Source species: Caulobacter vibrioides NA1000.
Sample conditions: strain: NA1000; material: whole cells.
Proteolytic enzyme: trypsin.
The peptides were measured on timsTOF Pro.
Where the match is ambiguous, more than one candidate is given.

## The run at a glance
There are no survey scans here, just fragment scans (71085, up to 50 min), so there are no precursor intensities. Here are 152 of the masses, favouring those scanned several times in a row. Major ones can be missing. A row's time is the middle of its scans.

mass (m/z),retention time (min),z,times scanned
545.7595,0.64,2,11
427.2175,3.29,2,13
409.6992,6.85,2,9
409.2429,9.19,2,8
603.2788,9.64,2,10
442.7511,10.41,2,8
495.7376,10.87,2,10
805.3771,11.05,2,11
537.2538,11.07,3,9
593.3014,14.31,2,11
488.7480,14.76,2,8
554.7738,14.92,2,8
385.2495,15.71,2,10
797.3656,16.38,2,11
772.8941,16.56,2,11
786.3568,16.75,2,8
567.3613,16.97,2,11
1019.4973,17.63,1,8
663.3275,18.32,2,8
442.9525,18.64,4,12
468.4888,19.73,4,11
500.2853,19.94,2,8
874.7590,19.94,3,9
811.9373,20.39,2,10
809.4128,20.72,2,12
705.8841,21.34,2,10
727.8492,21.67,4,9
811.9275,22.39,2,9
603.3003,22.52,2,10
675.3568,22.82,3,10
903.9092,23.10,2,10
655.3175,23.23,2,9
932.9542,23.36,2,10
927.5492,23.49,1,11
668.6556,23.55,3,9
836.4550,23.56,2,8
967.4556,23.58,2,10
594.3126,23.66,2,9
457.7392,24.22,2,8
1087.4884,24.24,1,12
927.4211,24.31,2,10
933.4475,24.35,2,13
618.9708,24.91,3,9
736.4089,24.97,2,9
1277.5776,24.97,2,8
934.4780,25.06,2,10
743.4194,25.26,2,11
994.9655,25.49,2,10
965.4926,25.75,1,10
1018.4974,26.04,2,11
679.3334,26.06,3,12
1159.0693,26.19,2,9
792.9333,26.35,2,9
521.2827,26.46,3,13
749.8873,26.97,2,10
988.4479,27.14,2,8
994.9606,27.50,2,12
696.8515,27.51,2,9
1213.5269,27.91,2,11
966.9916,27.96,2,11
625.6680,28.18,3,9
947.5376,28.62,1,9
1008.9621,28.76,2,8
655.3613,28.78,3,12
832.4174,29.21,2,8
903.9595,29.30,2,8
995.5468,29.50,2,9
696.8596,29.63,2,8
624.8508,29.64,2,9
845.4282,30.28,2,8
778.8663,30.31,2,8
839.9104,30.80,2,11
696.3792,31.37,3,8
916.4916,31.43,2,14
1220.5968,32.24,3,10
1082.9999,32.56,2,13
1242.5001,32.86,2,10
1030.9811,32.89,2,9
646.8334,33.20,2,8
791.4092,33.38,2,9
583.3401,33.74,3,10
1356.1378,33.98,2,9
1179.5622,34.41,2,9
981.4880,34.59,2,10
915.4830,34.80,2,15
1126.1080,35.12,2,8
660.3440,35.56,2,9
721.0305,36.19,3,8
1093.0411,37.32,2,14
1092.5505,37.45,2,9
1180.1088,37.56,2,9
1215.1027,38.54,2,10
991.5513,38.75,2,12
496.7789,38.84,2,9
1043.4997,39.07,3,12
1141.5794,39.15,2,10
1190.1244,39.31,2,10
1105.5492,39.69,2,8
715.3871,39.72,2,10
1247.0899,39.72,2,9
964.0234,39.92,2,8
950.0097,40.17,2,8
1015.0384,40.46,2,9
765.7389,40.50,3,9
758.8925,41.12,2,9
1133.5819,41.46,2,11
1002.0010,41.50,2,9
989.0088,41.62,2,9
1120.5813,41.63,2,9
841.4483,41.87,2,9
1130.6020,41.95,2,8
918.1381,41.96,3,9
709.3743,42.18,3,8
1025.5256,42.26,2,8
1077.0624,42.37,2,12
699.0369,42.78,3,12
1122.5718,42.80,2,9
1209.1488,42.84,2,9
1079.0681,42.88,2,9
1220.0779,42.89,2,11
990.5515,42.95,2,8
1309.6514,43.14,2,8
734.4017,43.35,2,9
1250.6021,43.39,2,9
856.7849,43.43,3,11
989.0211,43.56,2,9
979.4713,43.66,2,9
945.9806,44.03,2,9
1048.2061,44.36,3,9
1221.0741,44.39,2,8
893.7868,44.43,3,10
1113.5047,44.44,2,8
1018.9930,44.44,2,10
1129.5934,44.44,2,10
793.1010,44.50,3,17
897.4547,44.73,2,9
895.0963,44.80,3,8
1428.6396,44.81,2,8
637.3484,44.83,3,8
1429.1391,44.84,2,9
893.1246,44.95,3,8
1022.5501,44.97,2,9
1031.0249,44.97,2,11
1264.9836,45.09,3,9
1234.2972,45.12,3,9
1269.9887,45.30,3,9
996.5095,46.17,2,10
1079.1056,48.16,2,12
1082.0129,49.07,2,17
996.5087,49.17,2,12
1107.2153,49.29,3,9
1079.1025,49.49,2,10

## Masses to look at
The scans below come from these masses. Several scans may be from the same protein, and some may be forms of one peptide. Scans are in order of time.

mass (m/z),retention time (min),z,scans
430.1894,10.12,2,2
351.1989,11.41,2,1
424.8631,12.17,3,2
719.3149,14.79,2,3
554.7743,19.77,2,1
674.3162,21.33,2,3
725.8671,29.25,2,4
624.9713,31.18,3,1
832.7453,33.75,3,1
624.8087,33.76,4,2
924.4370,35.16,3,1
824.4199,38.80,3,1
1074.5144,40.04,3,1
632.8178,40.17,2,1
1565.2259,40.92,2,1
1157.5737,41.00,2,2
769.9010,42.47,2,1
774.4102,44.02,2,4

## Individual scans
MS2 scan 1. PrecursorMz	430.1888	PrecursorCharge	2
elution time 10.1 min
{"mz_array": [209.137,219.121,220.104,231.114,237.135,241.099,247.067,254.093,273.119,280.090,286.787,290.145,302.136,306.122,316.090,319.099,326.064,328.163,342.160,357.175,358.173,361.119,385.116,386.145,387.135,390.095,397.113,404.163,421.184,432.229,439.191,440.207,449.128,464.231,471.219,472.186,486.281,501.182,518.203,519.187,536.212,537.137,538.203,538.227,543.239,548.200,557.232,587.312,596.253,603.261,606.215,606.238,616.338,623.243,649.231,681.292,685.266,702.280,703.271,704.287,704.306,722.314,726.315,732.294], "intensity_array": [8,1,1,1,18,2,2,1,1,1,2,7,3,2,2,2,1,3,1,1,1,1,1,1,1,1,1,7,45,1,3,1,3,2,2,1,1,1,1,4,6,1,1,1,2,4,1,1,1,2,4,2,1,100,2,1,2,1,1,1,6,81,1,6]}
Candidate sequences: {"HVSDMDR": 0.99}
Protein: Acetyltransferase, GNAT family (CCNA_00859, A0A0H3C7Z7)
Peak labels:
- 623.243: y5
- 722.314: y6
- 421.184: y3
- 237.135: b2
- 209.137: a2
- 290.145: y2
- 404.163: y3-NH3
- 536.212: y4
- 704.306: y6-H2O
- 606.215: y5-NH3
- 519.187: y4-NH3
- 439.191: b4
- 302.136: int. VSD
- 685.266: b6
- 273.119: y2-NH3
- 220.104: b4(2+)
- 518.203: y4-H2O
- 219.121: b2-H2O

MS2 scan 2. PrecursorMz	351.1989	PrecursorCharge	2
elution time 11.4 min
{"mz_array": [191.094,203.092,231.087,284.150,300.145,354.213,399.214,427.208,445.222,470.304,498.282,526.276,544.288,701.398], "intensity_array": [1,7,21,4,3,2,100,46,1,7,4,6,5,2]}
Candidate sequences: unassigned

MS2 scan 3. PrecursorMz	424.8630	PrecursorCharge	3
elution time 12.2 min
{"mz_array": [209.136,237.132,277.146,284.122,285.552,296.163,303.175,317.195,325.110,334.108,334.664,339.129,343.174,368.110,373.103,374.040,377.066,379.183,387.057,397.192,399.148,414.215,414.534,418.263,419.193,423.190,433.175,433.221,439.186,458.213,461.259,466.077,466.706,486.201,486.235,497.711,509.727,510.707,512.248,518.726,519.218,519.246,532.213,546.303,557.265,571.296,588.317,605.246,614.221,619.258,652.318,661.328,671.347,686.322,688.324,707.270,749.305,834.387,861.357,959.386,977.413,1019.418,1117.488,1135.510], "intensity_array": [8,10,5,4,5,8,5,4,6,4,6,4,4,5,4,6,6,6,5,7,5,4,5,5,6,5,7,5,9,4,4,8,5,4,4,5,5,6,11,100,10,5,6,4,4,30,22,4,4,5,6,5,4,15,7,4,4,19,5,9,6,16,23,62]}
Compared with scan 1, the neutral mass is about 413.20 Da heavier. Recurring here: scan 1's b2 and b4. Moved by the same mass: that scan's y3 to 834.387 (y7 here), y6 to 1135.510 (y10 here).
Candidate sequences: {"HVSDMDREAGR": 0.99}
Protein: Acetyltransferase, GNAT family (CCNA_00859, A0A0H3C7Z7)
Peak labels:
- 518.726: y9(2+)
- 1135.510: y10
- 571.296: y5-NH3
- 1117.488: y10-H2O
- 588.317: y5
- 834.387: y7
- 1019.418: y9-NH3
- 686.322: y6-NH3
- 237.132: b2
- 439.186: b4
- 209.136: a2
- 433.175: int. VSDM
- 532.213: int. MDRE
- 303.175: y3
- 343.174: y6-H2O(2+)

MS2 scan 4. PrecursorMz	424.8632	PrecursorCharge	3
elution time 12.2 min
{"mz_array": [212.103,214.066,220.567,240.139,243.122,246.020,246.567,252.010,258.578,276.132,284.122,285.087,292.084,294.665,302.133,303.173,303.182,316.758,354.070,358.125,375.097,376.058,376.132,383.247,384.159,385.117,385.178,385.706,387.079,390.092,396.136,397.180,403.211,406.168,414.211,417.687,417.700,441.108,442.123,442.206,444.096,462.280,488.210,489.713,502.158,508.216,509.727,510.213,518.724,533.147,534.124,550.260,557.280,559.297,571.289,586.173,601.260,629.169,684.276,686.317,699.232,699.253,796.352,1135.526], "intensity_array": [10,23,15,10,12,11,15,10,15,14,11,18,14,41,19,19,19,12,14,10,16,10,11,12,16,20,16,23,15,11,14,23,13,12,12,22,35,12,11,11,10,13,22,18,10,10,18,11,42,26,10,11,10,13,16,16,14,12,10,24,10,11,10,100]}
The same precursor as scan 3 and at about the same time. The peaks in common include scan 3's y3, y9(2+) and y10.
Candidate sequences: {"HVSDMDREAGR": 0.99}
Protein: Acetyltransferase, GNAT family (CCNA_00859, A0A0H3C7Z7)
Peak labels:
- 1135.526: y10
- 518.724: y9(2+)
- 294.665: y5(2+)
- 417.700: y7(2+)
- 686.317: y6-NH3
- 303.182: y3
- 509.727: y9-H2O(2+)
- 571.289: y5-NH3
- 414.211: y4-H2O
- 510.213: y9-NH3(2+)

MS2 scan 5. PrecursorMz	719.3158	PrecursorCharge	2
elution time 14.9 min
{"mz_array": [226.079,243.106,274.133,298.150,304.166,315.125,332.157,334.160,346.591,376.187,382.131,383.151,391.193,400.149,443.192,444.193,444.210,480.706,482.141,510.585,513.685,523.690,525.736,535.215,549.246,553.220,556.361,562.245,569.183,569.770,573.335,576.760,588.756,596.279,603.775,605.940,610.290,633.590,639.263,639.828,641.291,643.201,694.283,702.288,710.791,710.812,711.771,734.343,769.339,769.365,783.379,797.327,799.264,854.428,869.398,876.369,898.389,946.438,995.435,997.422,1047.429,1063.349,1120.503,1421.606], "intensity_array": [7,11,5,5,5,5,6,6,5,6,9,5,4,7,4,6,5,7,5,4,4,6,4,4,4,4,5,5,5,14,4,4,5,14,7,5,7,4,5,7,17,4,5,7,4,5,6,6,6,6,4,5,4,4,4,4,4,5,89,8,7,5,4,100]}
Candidate sequences: {"AENQPEQSYSER": 0.99}
Protein: CarD-family transcriptional regulator (CCNA_00690, A0A0H3C7K7)
Peak labels:
- 995.435: y8
- 641.291: y5
- 1047.429: b9
- 769.339: y6
- 797.327: b7
- 304.166: y2
- 562.245: y9(2+)
- 710.812: p-NH3(2+)
- 315.125: b3
- 391.193: y3
- 898.389: y7
- 443.192: b4

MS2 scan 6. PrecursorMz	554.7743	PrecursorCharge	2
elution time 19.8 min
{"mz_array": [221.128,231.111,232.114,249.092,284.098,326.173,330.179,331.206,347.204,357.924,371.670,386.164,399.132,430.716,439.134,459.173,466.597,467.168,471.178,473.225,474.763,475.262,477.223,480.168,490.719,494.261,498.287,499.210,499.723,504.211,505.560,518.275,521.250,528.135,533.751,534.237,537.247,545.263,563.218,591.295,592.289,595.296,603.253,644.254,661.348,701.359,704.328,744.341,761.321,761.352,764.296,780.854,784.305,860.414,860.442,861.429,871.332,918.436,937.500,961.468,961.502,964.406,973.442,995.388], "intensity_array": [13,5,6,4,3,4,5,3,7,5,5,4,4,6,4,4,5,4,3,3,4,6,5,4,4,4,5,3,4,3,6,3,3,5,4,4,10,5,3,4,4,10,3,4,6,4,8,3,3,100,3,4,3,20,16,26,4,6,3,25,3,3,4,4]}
Candidate sequences: {"FTVGNDQTAR": 0.99}
Protein: TadG/vWA-family protein CpaL (cpaL, A0A0H3C404)
Peak labels:
- 761.352: y7
- 961.468: y9
- 860.414: y8
- 221.128: a2
- 704.328: y6
- 347.204: y3
- 475.262: y4
- 430.716: y8(2+)
- 330.179: b3-H2O
- 231.111: b2-H2O
- 386.164: int. VGND

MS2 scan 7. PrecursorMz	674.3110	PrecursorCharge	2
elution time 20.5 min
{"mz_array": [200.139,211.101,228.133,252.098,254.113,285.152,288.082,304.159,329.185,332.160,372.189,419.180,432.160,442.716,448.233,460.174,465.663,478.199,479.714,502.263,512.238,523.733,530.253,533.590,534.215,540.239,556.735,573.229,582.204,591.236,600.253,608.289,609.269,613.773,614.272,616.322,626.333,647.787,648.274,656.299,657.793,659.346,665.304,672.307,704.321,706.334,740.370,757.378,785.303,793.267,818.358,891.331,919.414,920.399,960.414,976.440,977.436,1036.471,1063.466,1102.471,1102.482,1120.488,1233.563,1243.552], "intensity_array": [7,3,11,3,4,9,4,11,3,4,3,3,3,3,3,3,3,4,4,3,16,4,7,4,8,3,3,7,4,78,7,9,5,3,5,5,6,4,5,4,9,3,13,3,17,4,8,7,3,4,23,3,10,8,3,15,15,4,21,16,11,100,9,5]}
Candidate sequences: {"NIGSGTNIGDDER": 0.99}
Protein: TadG/vWA-family protein CpaL (cpaL, A0A0H3C404)
Peak labels:
- 1120.488: y11
- 591.236: y5
- 818.358: y7
- 1063.466: y10
- 704.321: y6
- 512.238: b6-H2O
- 1102.471: y11-H2O
- 977.436: y9 isotope
- 976.440: y9
- 665.304: p-H2O(2+)
- 304.159: y2
- 228.133: b2
- 919.414: y8
- 1233.563: y12
- 608.289: y12-H2O(2+)
- 285.152: b3
- 534.215: y4
- 740.370: b8-NH3
- 573.229: y5-H2O
- 530.253: b6
- 200.139: a2
- 757.378: b8
- 288.082: int. GDD
- 479.714: y9-H2O(2+)
- 523.733: y10-NH3(2+)
- 502.263: a6
- 372.189: b4

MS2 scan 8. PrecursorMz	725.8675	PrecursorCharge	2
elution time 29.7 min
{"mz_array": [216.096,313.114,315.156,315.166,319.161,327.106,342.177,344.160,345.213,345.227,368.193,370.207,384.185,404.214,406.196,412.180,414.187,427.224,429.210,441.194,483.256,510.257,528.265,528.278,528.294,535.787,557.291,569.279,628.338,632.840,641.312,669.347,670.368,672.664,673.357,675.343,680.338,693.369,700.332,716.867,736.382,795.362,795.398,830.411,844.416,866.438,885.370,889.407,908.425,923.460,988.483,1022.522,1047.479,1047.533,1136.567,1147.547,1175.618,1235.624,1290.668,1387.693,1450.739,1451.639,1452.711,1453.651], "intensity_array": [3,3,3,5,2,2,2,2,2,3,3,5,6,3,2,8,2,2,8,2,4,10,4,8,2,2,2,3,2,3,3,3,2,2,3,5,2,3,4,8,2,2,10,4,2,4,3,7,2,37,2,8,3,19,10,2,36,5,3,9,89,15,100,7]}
Candidate sequences: {"SAGVNVGATYADAVR": 0.99}
Protein: TadG/vWA-family protein CpaL (cpaL, A0A0H3C404)
Peak labels:
- 923.460: y9
- 1136.567: y11
- 795.398: y7
- 528.278: b6
- 1022.522: y10
- 429.210: b5
- 716.867: p-H2O(2+)
- 412.180: b5-NH3
- 1235.624: y12
- 370.207: int. GVNV
- 315.166: b4
- 866.438: y8
- 216.096: b3
- 345.227: y3
- 342.177: int. AGVN

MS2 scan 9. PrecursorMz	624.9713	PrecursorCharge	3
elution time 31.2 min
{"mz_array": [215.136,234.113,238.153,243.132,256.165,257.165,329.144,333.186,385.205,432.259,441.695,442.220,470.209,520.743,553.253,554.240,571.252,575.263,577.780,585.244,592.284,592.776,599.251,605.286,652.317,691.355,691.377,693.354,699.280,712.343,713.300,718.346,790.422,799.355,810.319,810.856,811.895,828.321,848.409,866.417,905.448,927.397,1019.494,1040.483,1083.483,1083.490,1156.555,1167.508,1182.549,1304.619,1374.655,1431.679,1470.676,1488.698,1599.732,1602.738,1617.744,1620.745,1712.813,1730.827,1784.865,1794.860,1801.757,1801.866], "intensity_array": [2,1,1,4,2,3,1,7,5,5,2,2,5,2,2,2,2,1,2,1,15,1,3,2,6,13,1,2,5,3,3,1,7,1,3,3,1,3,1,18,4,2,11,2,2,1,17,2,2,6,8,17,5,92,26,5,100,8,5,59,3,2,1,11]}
Candidate sequences: {"AAIEGGAFHNDVVC[Carbamidomethyl]VGTR": 0.99}
Protein: N-succinylarginine dihydrolase 2 (astB2, Q9A7W1)
Peak labels:
- 1617.744: y15
- 1488.698: y14
- 1730.827: y16
- 1599.732: y15-H2O
- 1156.555: y10
- 1431.679: y13
- 592.284: y5
- 691.355: y6
- 1019.494: y9
- 1801.866: y17
- 1374.655: y12
- 790.422: y7
- 333.186: y3
- 652.317: y11(2+)
- 1470.676: y14-H2O
- 385.205: b4
- 432.259: y4
- 1712.813: y16-H2O
- 243.132: int. IE
- 905.448: y8
- 1083.483: b11
- 256.165: b3
- 1182.549: b12
- 329.144: int. NDV
- 575.263: y5-NH3
- 238.153: b3-H2O

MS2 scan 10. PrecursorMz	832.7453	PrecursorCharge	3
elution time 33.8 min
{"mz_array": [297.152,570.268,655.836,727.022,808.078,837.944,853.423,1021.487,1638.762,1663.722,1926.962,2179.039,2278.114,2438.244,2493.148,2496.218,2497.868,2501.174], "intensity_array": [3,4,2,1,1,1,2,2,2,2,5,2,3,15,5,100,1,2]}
Candidate sequences: {"FAVHDPLPAQPHFADEGAANHVR": 0.90}
Protein: N-succinylarginine dihydrolase 2 (astB2, Q9A7W1)
Peak labels:
- 2496.218: p
- 1926.962: y18
- 570.268: b5
- 2278.114: y21
- 655.836: b12(2+)
- 853.423: y8
- 2179.039: y20
- 1021.487: y19(2+)
- 727.022: y20(3+)

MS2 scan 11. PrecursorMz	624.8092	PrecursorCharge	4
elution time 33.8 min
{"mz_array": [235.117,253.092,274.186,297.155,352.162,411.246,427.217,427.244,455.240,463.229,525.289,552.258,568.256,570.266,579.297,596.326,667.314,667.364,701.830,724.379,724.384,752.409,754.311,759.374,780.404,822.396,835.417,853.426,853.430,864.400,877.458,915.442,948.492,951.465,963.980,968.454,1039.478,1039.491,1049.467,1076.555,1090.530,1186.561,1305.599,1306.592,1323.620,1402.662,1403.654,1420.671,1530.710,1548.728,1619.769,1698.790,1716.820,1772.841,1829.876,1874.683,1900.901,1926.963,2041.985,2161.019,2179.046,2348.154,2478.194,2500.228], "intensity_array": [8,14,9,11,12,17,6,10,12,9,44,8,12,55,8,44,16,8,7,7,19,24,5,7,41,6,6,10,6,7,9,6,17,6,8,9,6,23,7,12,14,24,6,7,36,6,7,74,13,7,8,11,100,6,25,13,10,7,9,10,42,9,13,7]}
The same neutral mass as scan 10, at another charge and at about the same time. Shared peaks include that scan's b5, y8, y18 and y20.
Candidate sequences: {"FAVHDPLPAQPHFADEGAANHVR": 0.99}
Protein: N-succinylarginine dihydrolase 2 (astB2, Q9A7W1)
Peak labels:
- 1716.820: y16
- 1420.671: y13
- 570.266: b5
- 525.289: y4
- 596.326: y5
- 2179.046: y20
- 780.404: b7
- 1323.620: y12
- 752.409: a7
- 1186.561: y11
- 1039.491: y10
- 724.384: y7
- 948.492: b9
- 411.246: y3
- 667.314: b6
- 253.092: int. HD
- 1530.710: y14-H2O
- 455.240: b4
- 352.162: int. VHD
- 1076.555: b10
- 568.256: int. PHFAD
- 297.155: int. PAQ
- 427.244: a4
- 853.426: y8
- 1900.901: b18
- 2161.019: y20-H2O
- 2041.985: y19
- 463.229: int. HDPL
- 274.186: y2
- 968.454: y9
- 877.458: b8
- 235.117: int. PH
- 579.297: y5-NH3
- 963.980: y18(2+)
- 552.258: b5-H2O
- 667.364: y6
- 1619.769: y15
- 1306.592: y12-NH3
- 1926.963: y18
- 701.830: y13-H2O(2+)
- 1403.654: y13-NH3
- 1548.728: y14
- 915.442: b17(2+)
- 427.217: y8(2+)
- 835.417: y8-H2O
- 1305.599: y12-H2O
- 1402.662: y13-H2O
- 1772.841: b16
- 822.396: b15(2+)

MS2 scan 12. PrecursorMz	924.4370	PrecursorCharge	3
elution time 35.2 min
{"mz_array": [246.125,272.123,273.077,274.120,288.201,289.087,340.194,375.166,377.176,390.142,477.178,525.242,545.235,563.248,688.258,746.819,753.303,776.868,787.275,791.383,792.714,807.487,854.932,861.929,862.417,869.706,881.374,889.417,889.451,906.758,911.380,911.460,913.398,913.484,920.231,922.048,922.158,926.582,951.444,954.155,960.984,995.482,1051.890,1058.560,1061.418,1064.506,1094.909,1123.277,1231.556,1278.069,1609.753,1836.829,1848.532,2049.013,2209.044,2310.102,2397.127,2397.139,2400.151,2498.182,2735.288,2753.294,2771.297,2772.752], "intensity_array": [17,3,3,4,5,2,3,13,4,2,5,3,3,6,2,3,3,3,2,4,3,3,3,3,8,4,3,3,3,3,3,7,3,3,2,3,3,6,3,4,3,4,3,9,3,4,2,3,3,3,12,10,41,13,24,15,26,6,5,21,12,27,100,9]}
Candidate sequences: {"C[Carbamidomethyl]LTSTC[Carbamidomethyl]QVVITTSTSHGFTTGDEIR": 0.99}
Protein: TadG/vWA-family protein CpaL (cpaL, A0A0H3C404)
Peak labels:
- 2771.297: p
- 2209.044: y20
- 2498.182: y23
- 246.125: a2
- 2310.102: y21
- 375.166: b3
- 2049.013: y19
- 1609.753: y15
- 911.460: y17(2+)
- 563.248: b5
- 2397.139: y22
- 477.178: int. STC[Carbamidomethyl]Q
- 288.201: y2
- 791.383: y7
- 995.482: y9
- 274.120: b2
- 545.235: b5-H2O
- 960.984: y18(2+)
- 861.929: y16(2+)
- 390.142: int. TC[Carbamidomethyl]Q

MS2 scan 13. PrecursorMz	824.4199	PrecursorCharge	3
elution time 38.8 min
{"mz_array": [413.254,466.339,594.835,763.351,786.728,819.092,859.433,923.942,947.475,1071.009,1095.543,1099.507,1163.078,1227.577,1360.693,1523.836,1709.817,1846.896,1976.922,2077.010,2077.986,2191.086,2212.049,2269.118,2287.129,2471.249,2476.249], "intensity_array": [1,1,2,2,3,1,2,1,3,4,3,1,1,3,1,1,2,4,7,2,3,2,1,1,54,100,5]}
Candidate sequences: {"LAPLVMHFSDGDKLSDEDVAALK": 0.99}
Protein: Beta-lactamase repressor (CCNA_03622, A0A0H3CFG0)
Peak labels:
- 2471.249: p
- 2287.129: y21
- 1071.009: b20(2+)
- 1846.896: y17
- 947.475: y9
- 786.728: y22(3+)
- 1095.543: y20(2+)
- 1709.817: y16
- 2077.010: y19
- 594.835: y11(2+)
- 1360.693: y13
- 2269.118: y21-H2O
- 2212.049: b21
- 1163.078: b22(2+)
- 923.942: y17(2+)

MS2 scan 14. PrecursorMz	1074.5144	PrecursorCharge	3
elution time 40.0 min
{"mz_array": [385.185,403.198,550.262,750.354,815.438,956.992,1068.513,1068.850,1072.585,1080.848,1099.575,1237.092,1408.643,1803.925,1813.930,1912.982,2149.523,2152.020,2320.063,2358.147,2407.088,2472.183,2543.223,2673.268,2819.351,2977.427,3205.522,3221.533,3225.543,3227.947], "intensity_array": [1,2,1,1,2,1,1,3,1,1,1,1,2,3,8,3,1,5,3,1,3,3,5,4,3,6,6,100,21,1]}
Candidate sequences: {"MISAFEANC[Carbamidomethyl]DGLVGPTHSYVGLSPGNLASTR": 0.90}
Protein: N-succinylarginine dihydrolase 2 (astB2, Q9A7W1)
Peak labels:
- 3221.533: p
- 1813.930: y18
- 2977.427: y29
- 2543.223: y25
- 2819.351: y27
- 2407.088: b23
- 1912.982: y19
- 2320.063: b22
- 1068.850: p-NH3(3+)
- 2472.183: y24
- 815.438: y8
- 1408.643: b13
- 403.198: b4
- 1072.585: y11
- 956.992: y19(2+)
- 385.185: b4-H2O
- 750.354: b7
- 1099.575: y22(2+)
- 2358.147: y23
- 550.262: b5
- 1068.513: p-H2O(3+)

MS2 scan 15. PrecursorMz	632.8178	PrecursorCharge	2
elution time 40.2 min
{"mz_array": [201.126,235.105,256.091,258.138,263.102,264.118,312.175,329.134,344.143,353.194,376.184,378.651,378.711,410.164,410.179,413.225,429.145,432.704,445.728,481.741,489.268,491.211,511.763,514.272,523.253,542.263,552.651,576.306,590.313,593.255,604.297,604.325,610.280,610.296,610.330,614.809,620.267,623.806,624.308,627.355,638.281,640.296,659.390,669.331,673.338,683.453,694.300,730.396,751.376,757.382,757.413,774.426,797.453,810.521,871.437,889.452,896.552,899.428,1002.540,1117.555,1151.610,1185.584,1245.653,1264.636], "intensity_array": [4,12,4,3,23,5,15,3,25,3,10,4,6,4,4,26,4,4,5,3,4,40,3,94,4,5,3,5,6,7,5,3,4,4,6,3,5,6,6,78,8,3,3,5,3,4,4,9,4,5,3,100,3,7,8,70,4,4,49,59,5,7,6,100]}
Candidate sequences: {"FDLDFLTTHR": 0.99}
Protein: N-carbamoylputrescine amidase (CCNA_00212, A0A0H3C689)
Peak labels:
- 774.426: y6
- 1264.636: p
- 514.272: y4
- 627.355: y5
- 889.452: y7
- 1117.555: y9
- 1002.540: y8
- 491.211: b4
- 413.225: y3
- 344.143: int. DLD
- 263.102: b2
- 312.175: y2
- 235.105: a2
- 376.184: b3
- 871.437: y7-H2O
- 638.281: b5
- 378.711: y6-H2O(2+)
- 624.308: p-NH3(2+)
- 623.806: p-H2O(2+)
- 610.330: y5-NH3
- 620.267: b5-H2O
- 751.376: b6
- 489.268: int. LDFL

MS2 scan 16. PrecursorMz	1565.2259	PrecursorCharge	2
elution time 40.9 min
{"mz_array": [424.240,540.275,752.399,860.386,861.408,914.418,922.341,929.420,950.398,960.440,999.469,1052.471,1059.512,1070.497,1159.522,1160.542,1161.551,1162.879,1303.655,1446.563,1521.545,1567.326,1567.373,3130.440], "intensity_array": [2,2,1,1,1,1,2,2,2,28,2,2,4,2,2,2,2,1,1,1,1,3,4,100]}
Candidate sequences: {"DAPALAAAAC[Carbamidomethyl]SASPMWAANAATVTPSADAADGR": 0.60}
Protein: N-succinylarginine dihydrolase 2 (astB2, Q9A7W1), if the peptide is right
Peak labels:
- 960.440: y10
- 1059.512: y11
- 999.469: b11
- 1161.551: y12 isotope
- 1070.497: b12
- 1160.542: y12
- 752.399: b9

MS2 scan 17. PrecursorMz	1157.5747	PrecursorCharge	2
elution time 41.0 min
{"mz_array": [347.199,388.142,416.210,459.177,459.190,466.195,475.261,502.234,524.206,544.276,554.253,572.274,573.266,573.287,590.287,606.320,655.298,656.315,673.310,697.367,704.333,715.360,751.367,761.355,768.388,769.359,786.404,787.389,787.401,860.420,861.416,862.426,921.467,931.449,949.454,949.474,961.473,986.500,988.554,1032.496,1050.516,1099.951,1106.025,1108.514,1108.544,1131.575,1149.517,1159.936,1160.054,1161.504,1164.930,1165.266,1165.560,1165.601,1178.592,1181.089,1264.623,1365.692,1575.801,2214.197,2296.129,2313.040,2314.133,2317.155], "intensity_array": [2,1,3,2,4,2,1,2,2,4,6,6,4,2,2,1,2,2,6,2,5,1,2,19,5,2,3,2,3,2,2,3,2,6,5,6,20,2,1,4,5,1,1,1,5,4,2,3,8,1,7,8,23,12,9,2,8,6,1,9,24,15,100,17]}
Compared with scan 6, this peptide measures about 1205.60 Da heavier. The peaks in common include scan 6's y3, y4, y6, y7, y8 and y9.
Candidate sequences: {"ASANDITLYTVGFTVGNDQTAR": 0.99}
Protein: TadG/vWA-family protein CpaL (cpaL, A0A0H3C404)
Peak labels:
- 2314.133: p
- 1165.560: y11
- 961.473: y9
- 761.355: y7
- 1264.623: y12
- 673.310: b7
- 1365.692: y13
- 554.253: b6-H2O
- 572.274: b6
- 931.449: b9-H2O
- 949.454: b9
- 1108.544: y10
- 704.333: y6
- 1050.516: b10
- 768.388: b8-H2O
- 1131.575: b11-H2O
- 1032.496: b10-H2O
- 573.266: y5-NH3
- 544.276: a6
- 786.404: b8
- 921.467: a9
- 655.298: b7-H2O
- 590.287: y5
- 769.359: b8-NH3
- 459.177: b5
- 860.420: y8
- 347.199: y3
- 475.261: y4

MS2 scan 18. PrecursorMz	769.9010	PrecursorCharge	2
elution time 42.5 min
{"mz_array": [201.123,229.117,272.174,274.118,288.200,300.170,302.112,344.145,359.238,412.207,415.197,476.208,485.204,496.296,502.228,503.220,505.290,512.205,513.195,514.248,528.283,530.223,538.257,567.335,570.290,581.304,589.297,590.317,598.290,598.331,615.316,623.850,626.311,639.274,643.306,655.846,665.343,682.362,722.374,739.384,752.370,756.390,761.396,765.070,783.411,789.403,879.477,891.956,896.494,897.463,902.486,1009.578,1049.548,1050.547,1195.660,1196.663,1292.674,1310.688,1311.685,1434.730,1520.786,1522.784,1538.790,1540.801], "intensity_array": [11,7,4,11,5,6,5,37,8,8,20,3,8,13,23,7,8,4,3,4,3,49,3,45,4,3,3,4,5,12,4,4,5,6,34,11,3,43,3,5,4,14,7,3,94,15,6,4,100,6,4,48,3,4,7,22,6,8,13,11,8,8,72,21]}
Candidate sequences: {"DIDWLLTDAHALR": 0.99}
Protein: Acetyltransferase, GNAT family (CCNA_00859, A0A0H3C7Z7)
Peak labels:
- 896.494: y8
- 783.411: y7
- 1538.790: p
- 530.223: b4
- 1009.578: y9
- 567.335: y5
- 682.362: y6
- 344.145: b3
- 643.306: b5
- 502.228: a4
- 415.197: int. IDW
- 756.390: b6
- 496.296: y4
- 598.331: y10(2+)
- 201.123: a2
- 655.846: y11(2+)
- 274.118: int. DW-CO
- 359.238: y3
- 1310.688: y11
- 505.290: y9(2+)
- 1195.660: y10
- 229.117: b2
- 761.396: p-NH3(2+)
- 300.170: int. WL
- 879.477: y8-NH3
- 1292.674: y11-H2O
- 302.112: int. DW
- 626.311: b11(2+)
- 288.200: y2
- 512.205: b4-H2O
- 615.316: a5
- 272.174: int. WL-CO
- 665.343: y6-NH3
- 528.283: int. IDWL

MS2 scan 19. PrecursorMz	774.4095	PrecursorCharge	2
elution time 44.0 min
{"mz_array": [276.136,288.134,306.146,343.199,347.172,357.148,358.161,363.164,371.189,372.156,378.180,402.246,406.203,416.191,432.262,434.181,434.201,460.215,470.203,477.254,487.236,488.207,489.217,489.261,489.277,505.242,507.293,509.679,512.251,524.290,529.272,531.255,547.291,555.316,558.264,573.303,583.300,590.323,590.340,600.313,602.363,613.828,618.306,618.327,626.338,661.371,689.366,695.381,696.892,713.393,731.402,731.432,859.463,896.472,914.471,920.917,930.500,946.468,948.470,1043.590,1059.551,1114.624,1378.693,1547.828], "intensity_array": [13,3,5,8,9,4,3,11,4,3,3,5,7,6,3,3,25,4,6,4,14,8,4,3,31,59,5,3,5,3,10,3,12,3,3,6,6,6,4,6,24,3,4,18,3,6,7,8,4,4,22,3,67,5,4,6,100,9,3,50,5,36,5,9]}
Candidate sequences: {"ASFQAIAQEISNLR": 0.99}
Protein: TadG/vWA-family protein CpaL (cpaL, A0A0H3C404)
Peak labels:
- 930.500: y8
- 859.463: y7
- 505.242: b5
- 1043.590: y9
- 1114.624: y10
- 489.277: y4
- 434.201: b4
- 602.363: y5
- 731.402: y6
- 618.327: b6
- 487.236: b5-H2O
- 276.136: int. FQ
- 363.164: int. SFQ
- 347.172: int. FQA
- 946.468: b9
- 1547.828: p
- 695.381: y12(2+)
- 488.207: b5-NH3
- 689.366: b7
- 600.313: b6-H2O
- 416.191: b4-H2O
- 661.371: a7
- 1059.551: b10
- 306.146: b3
- 402.246: y3
- 713.393: y6-H2O
- 288.134: b3-H2O

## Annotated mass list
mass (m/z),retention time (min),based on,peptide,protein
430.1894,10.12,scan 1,HVSDMDR,"Acetyltransferase, GNAT family (A0A0H3C7Z7)"
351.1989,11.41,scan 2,not assigned,-
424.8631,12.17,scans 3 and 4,HVSDMDREAGR,"Acetyltransferase, GNAT family (A0A0H3C7Z7)"
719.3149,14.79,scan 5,AENQPEQSYSER,CarD-family transcriptional regulator (A0A0H3C7K7)
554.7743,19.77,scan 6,FTVGNDQTAR,cpaL
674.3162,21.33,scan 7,NIGSGTNIGDDER,cpaL
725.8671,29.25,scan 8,SAGVNVGATYADAVR,cpaL
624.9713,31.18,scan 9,AAIEGGAFHNDVVC[Carbamidomethyl]VGTR,astB2
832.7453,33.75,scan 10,FAVHDPLPAQPHFADEGAANHVR,astB2
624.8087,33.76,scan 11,FAVHDPLPAQPHFADEGAANHVR,astB2
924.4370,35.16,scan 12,C[Carbamidomethyl]LTSTC[Carbamidomethyl]QVVITTSTSHGFTTGDEIR,cpaL
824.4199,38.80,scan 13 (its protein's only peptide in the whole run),LAPLVMHFSDGDKLSDEDVAALK,Beta-lactamase repressor (A0A0H3CFG0) (rests on one peptide)
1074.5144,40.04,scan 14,MISAFEANC[Carbamidomethyl]DGLVGPTHSYVGLSPGNLASTR,astB2
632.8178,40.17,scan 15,FDLDFLTTHR,N-carbamoylputrescine amidase (A0A0H3C689)
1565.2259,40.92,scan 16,DAPALAAAAC[Carbamidomethyl]SASPMWAANAATVTPSADAADGR (uncertain),"astB2, if the peptide is right"
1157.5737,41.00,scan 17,ASANDITLYTVGFTVGNDQTAR,cpaL
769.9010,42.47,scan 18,DIDWLLTDAHALR,"Acetyltransferase, GNAT family (A0A0H3C7Z7)"
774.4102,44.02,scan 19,ASFQAIAQEISNLR,cpaL

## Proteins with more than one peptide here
- Scans 1, 3, 4 and 18: 3 peptides of Acetyltransferase, GNAT family (CCNA_00859, A0A0H3C7Z7). These scans cover residues 3-15 and 49-59 of its 295 residues.
- Scans 6, 7, 8, 12, 17 and 19: 6 peptides of TadG/vWA-family protein CpaL (cpaL, A0A0H3C404). These scans cover residues 203-217, 310-334, 530-542, 565-586 and 610-623 of its 626 residues.
- Scans 9, 10, 11 and 14: 3 peptides of N-succinylarginine dihydrolase 2 (astB2, Q9A7W1). These scans cover residues 1-31, 160-182 and 238-255 of its 446 residues. Scan 16 may belong here too.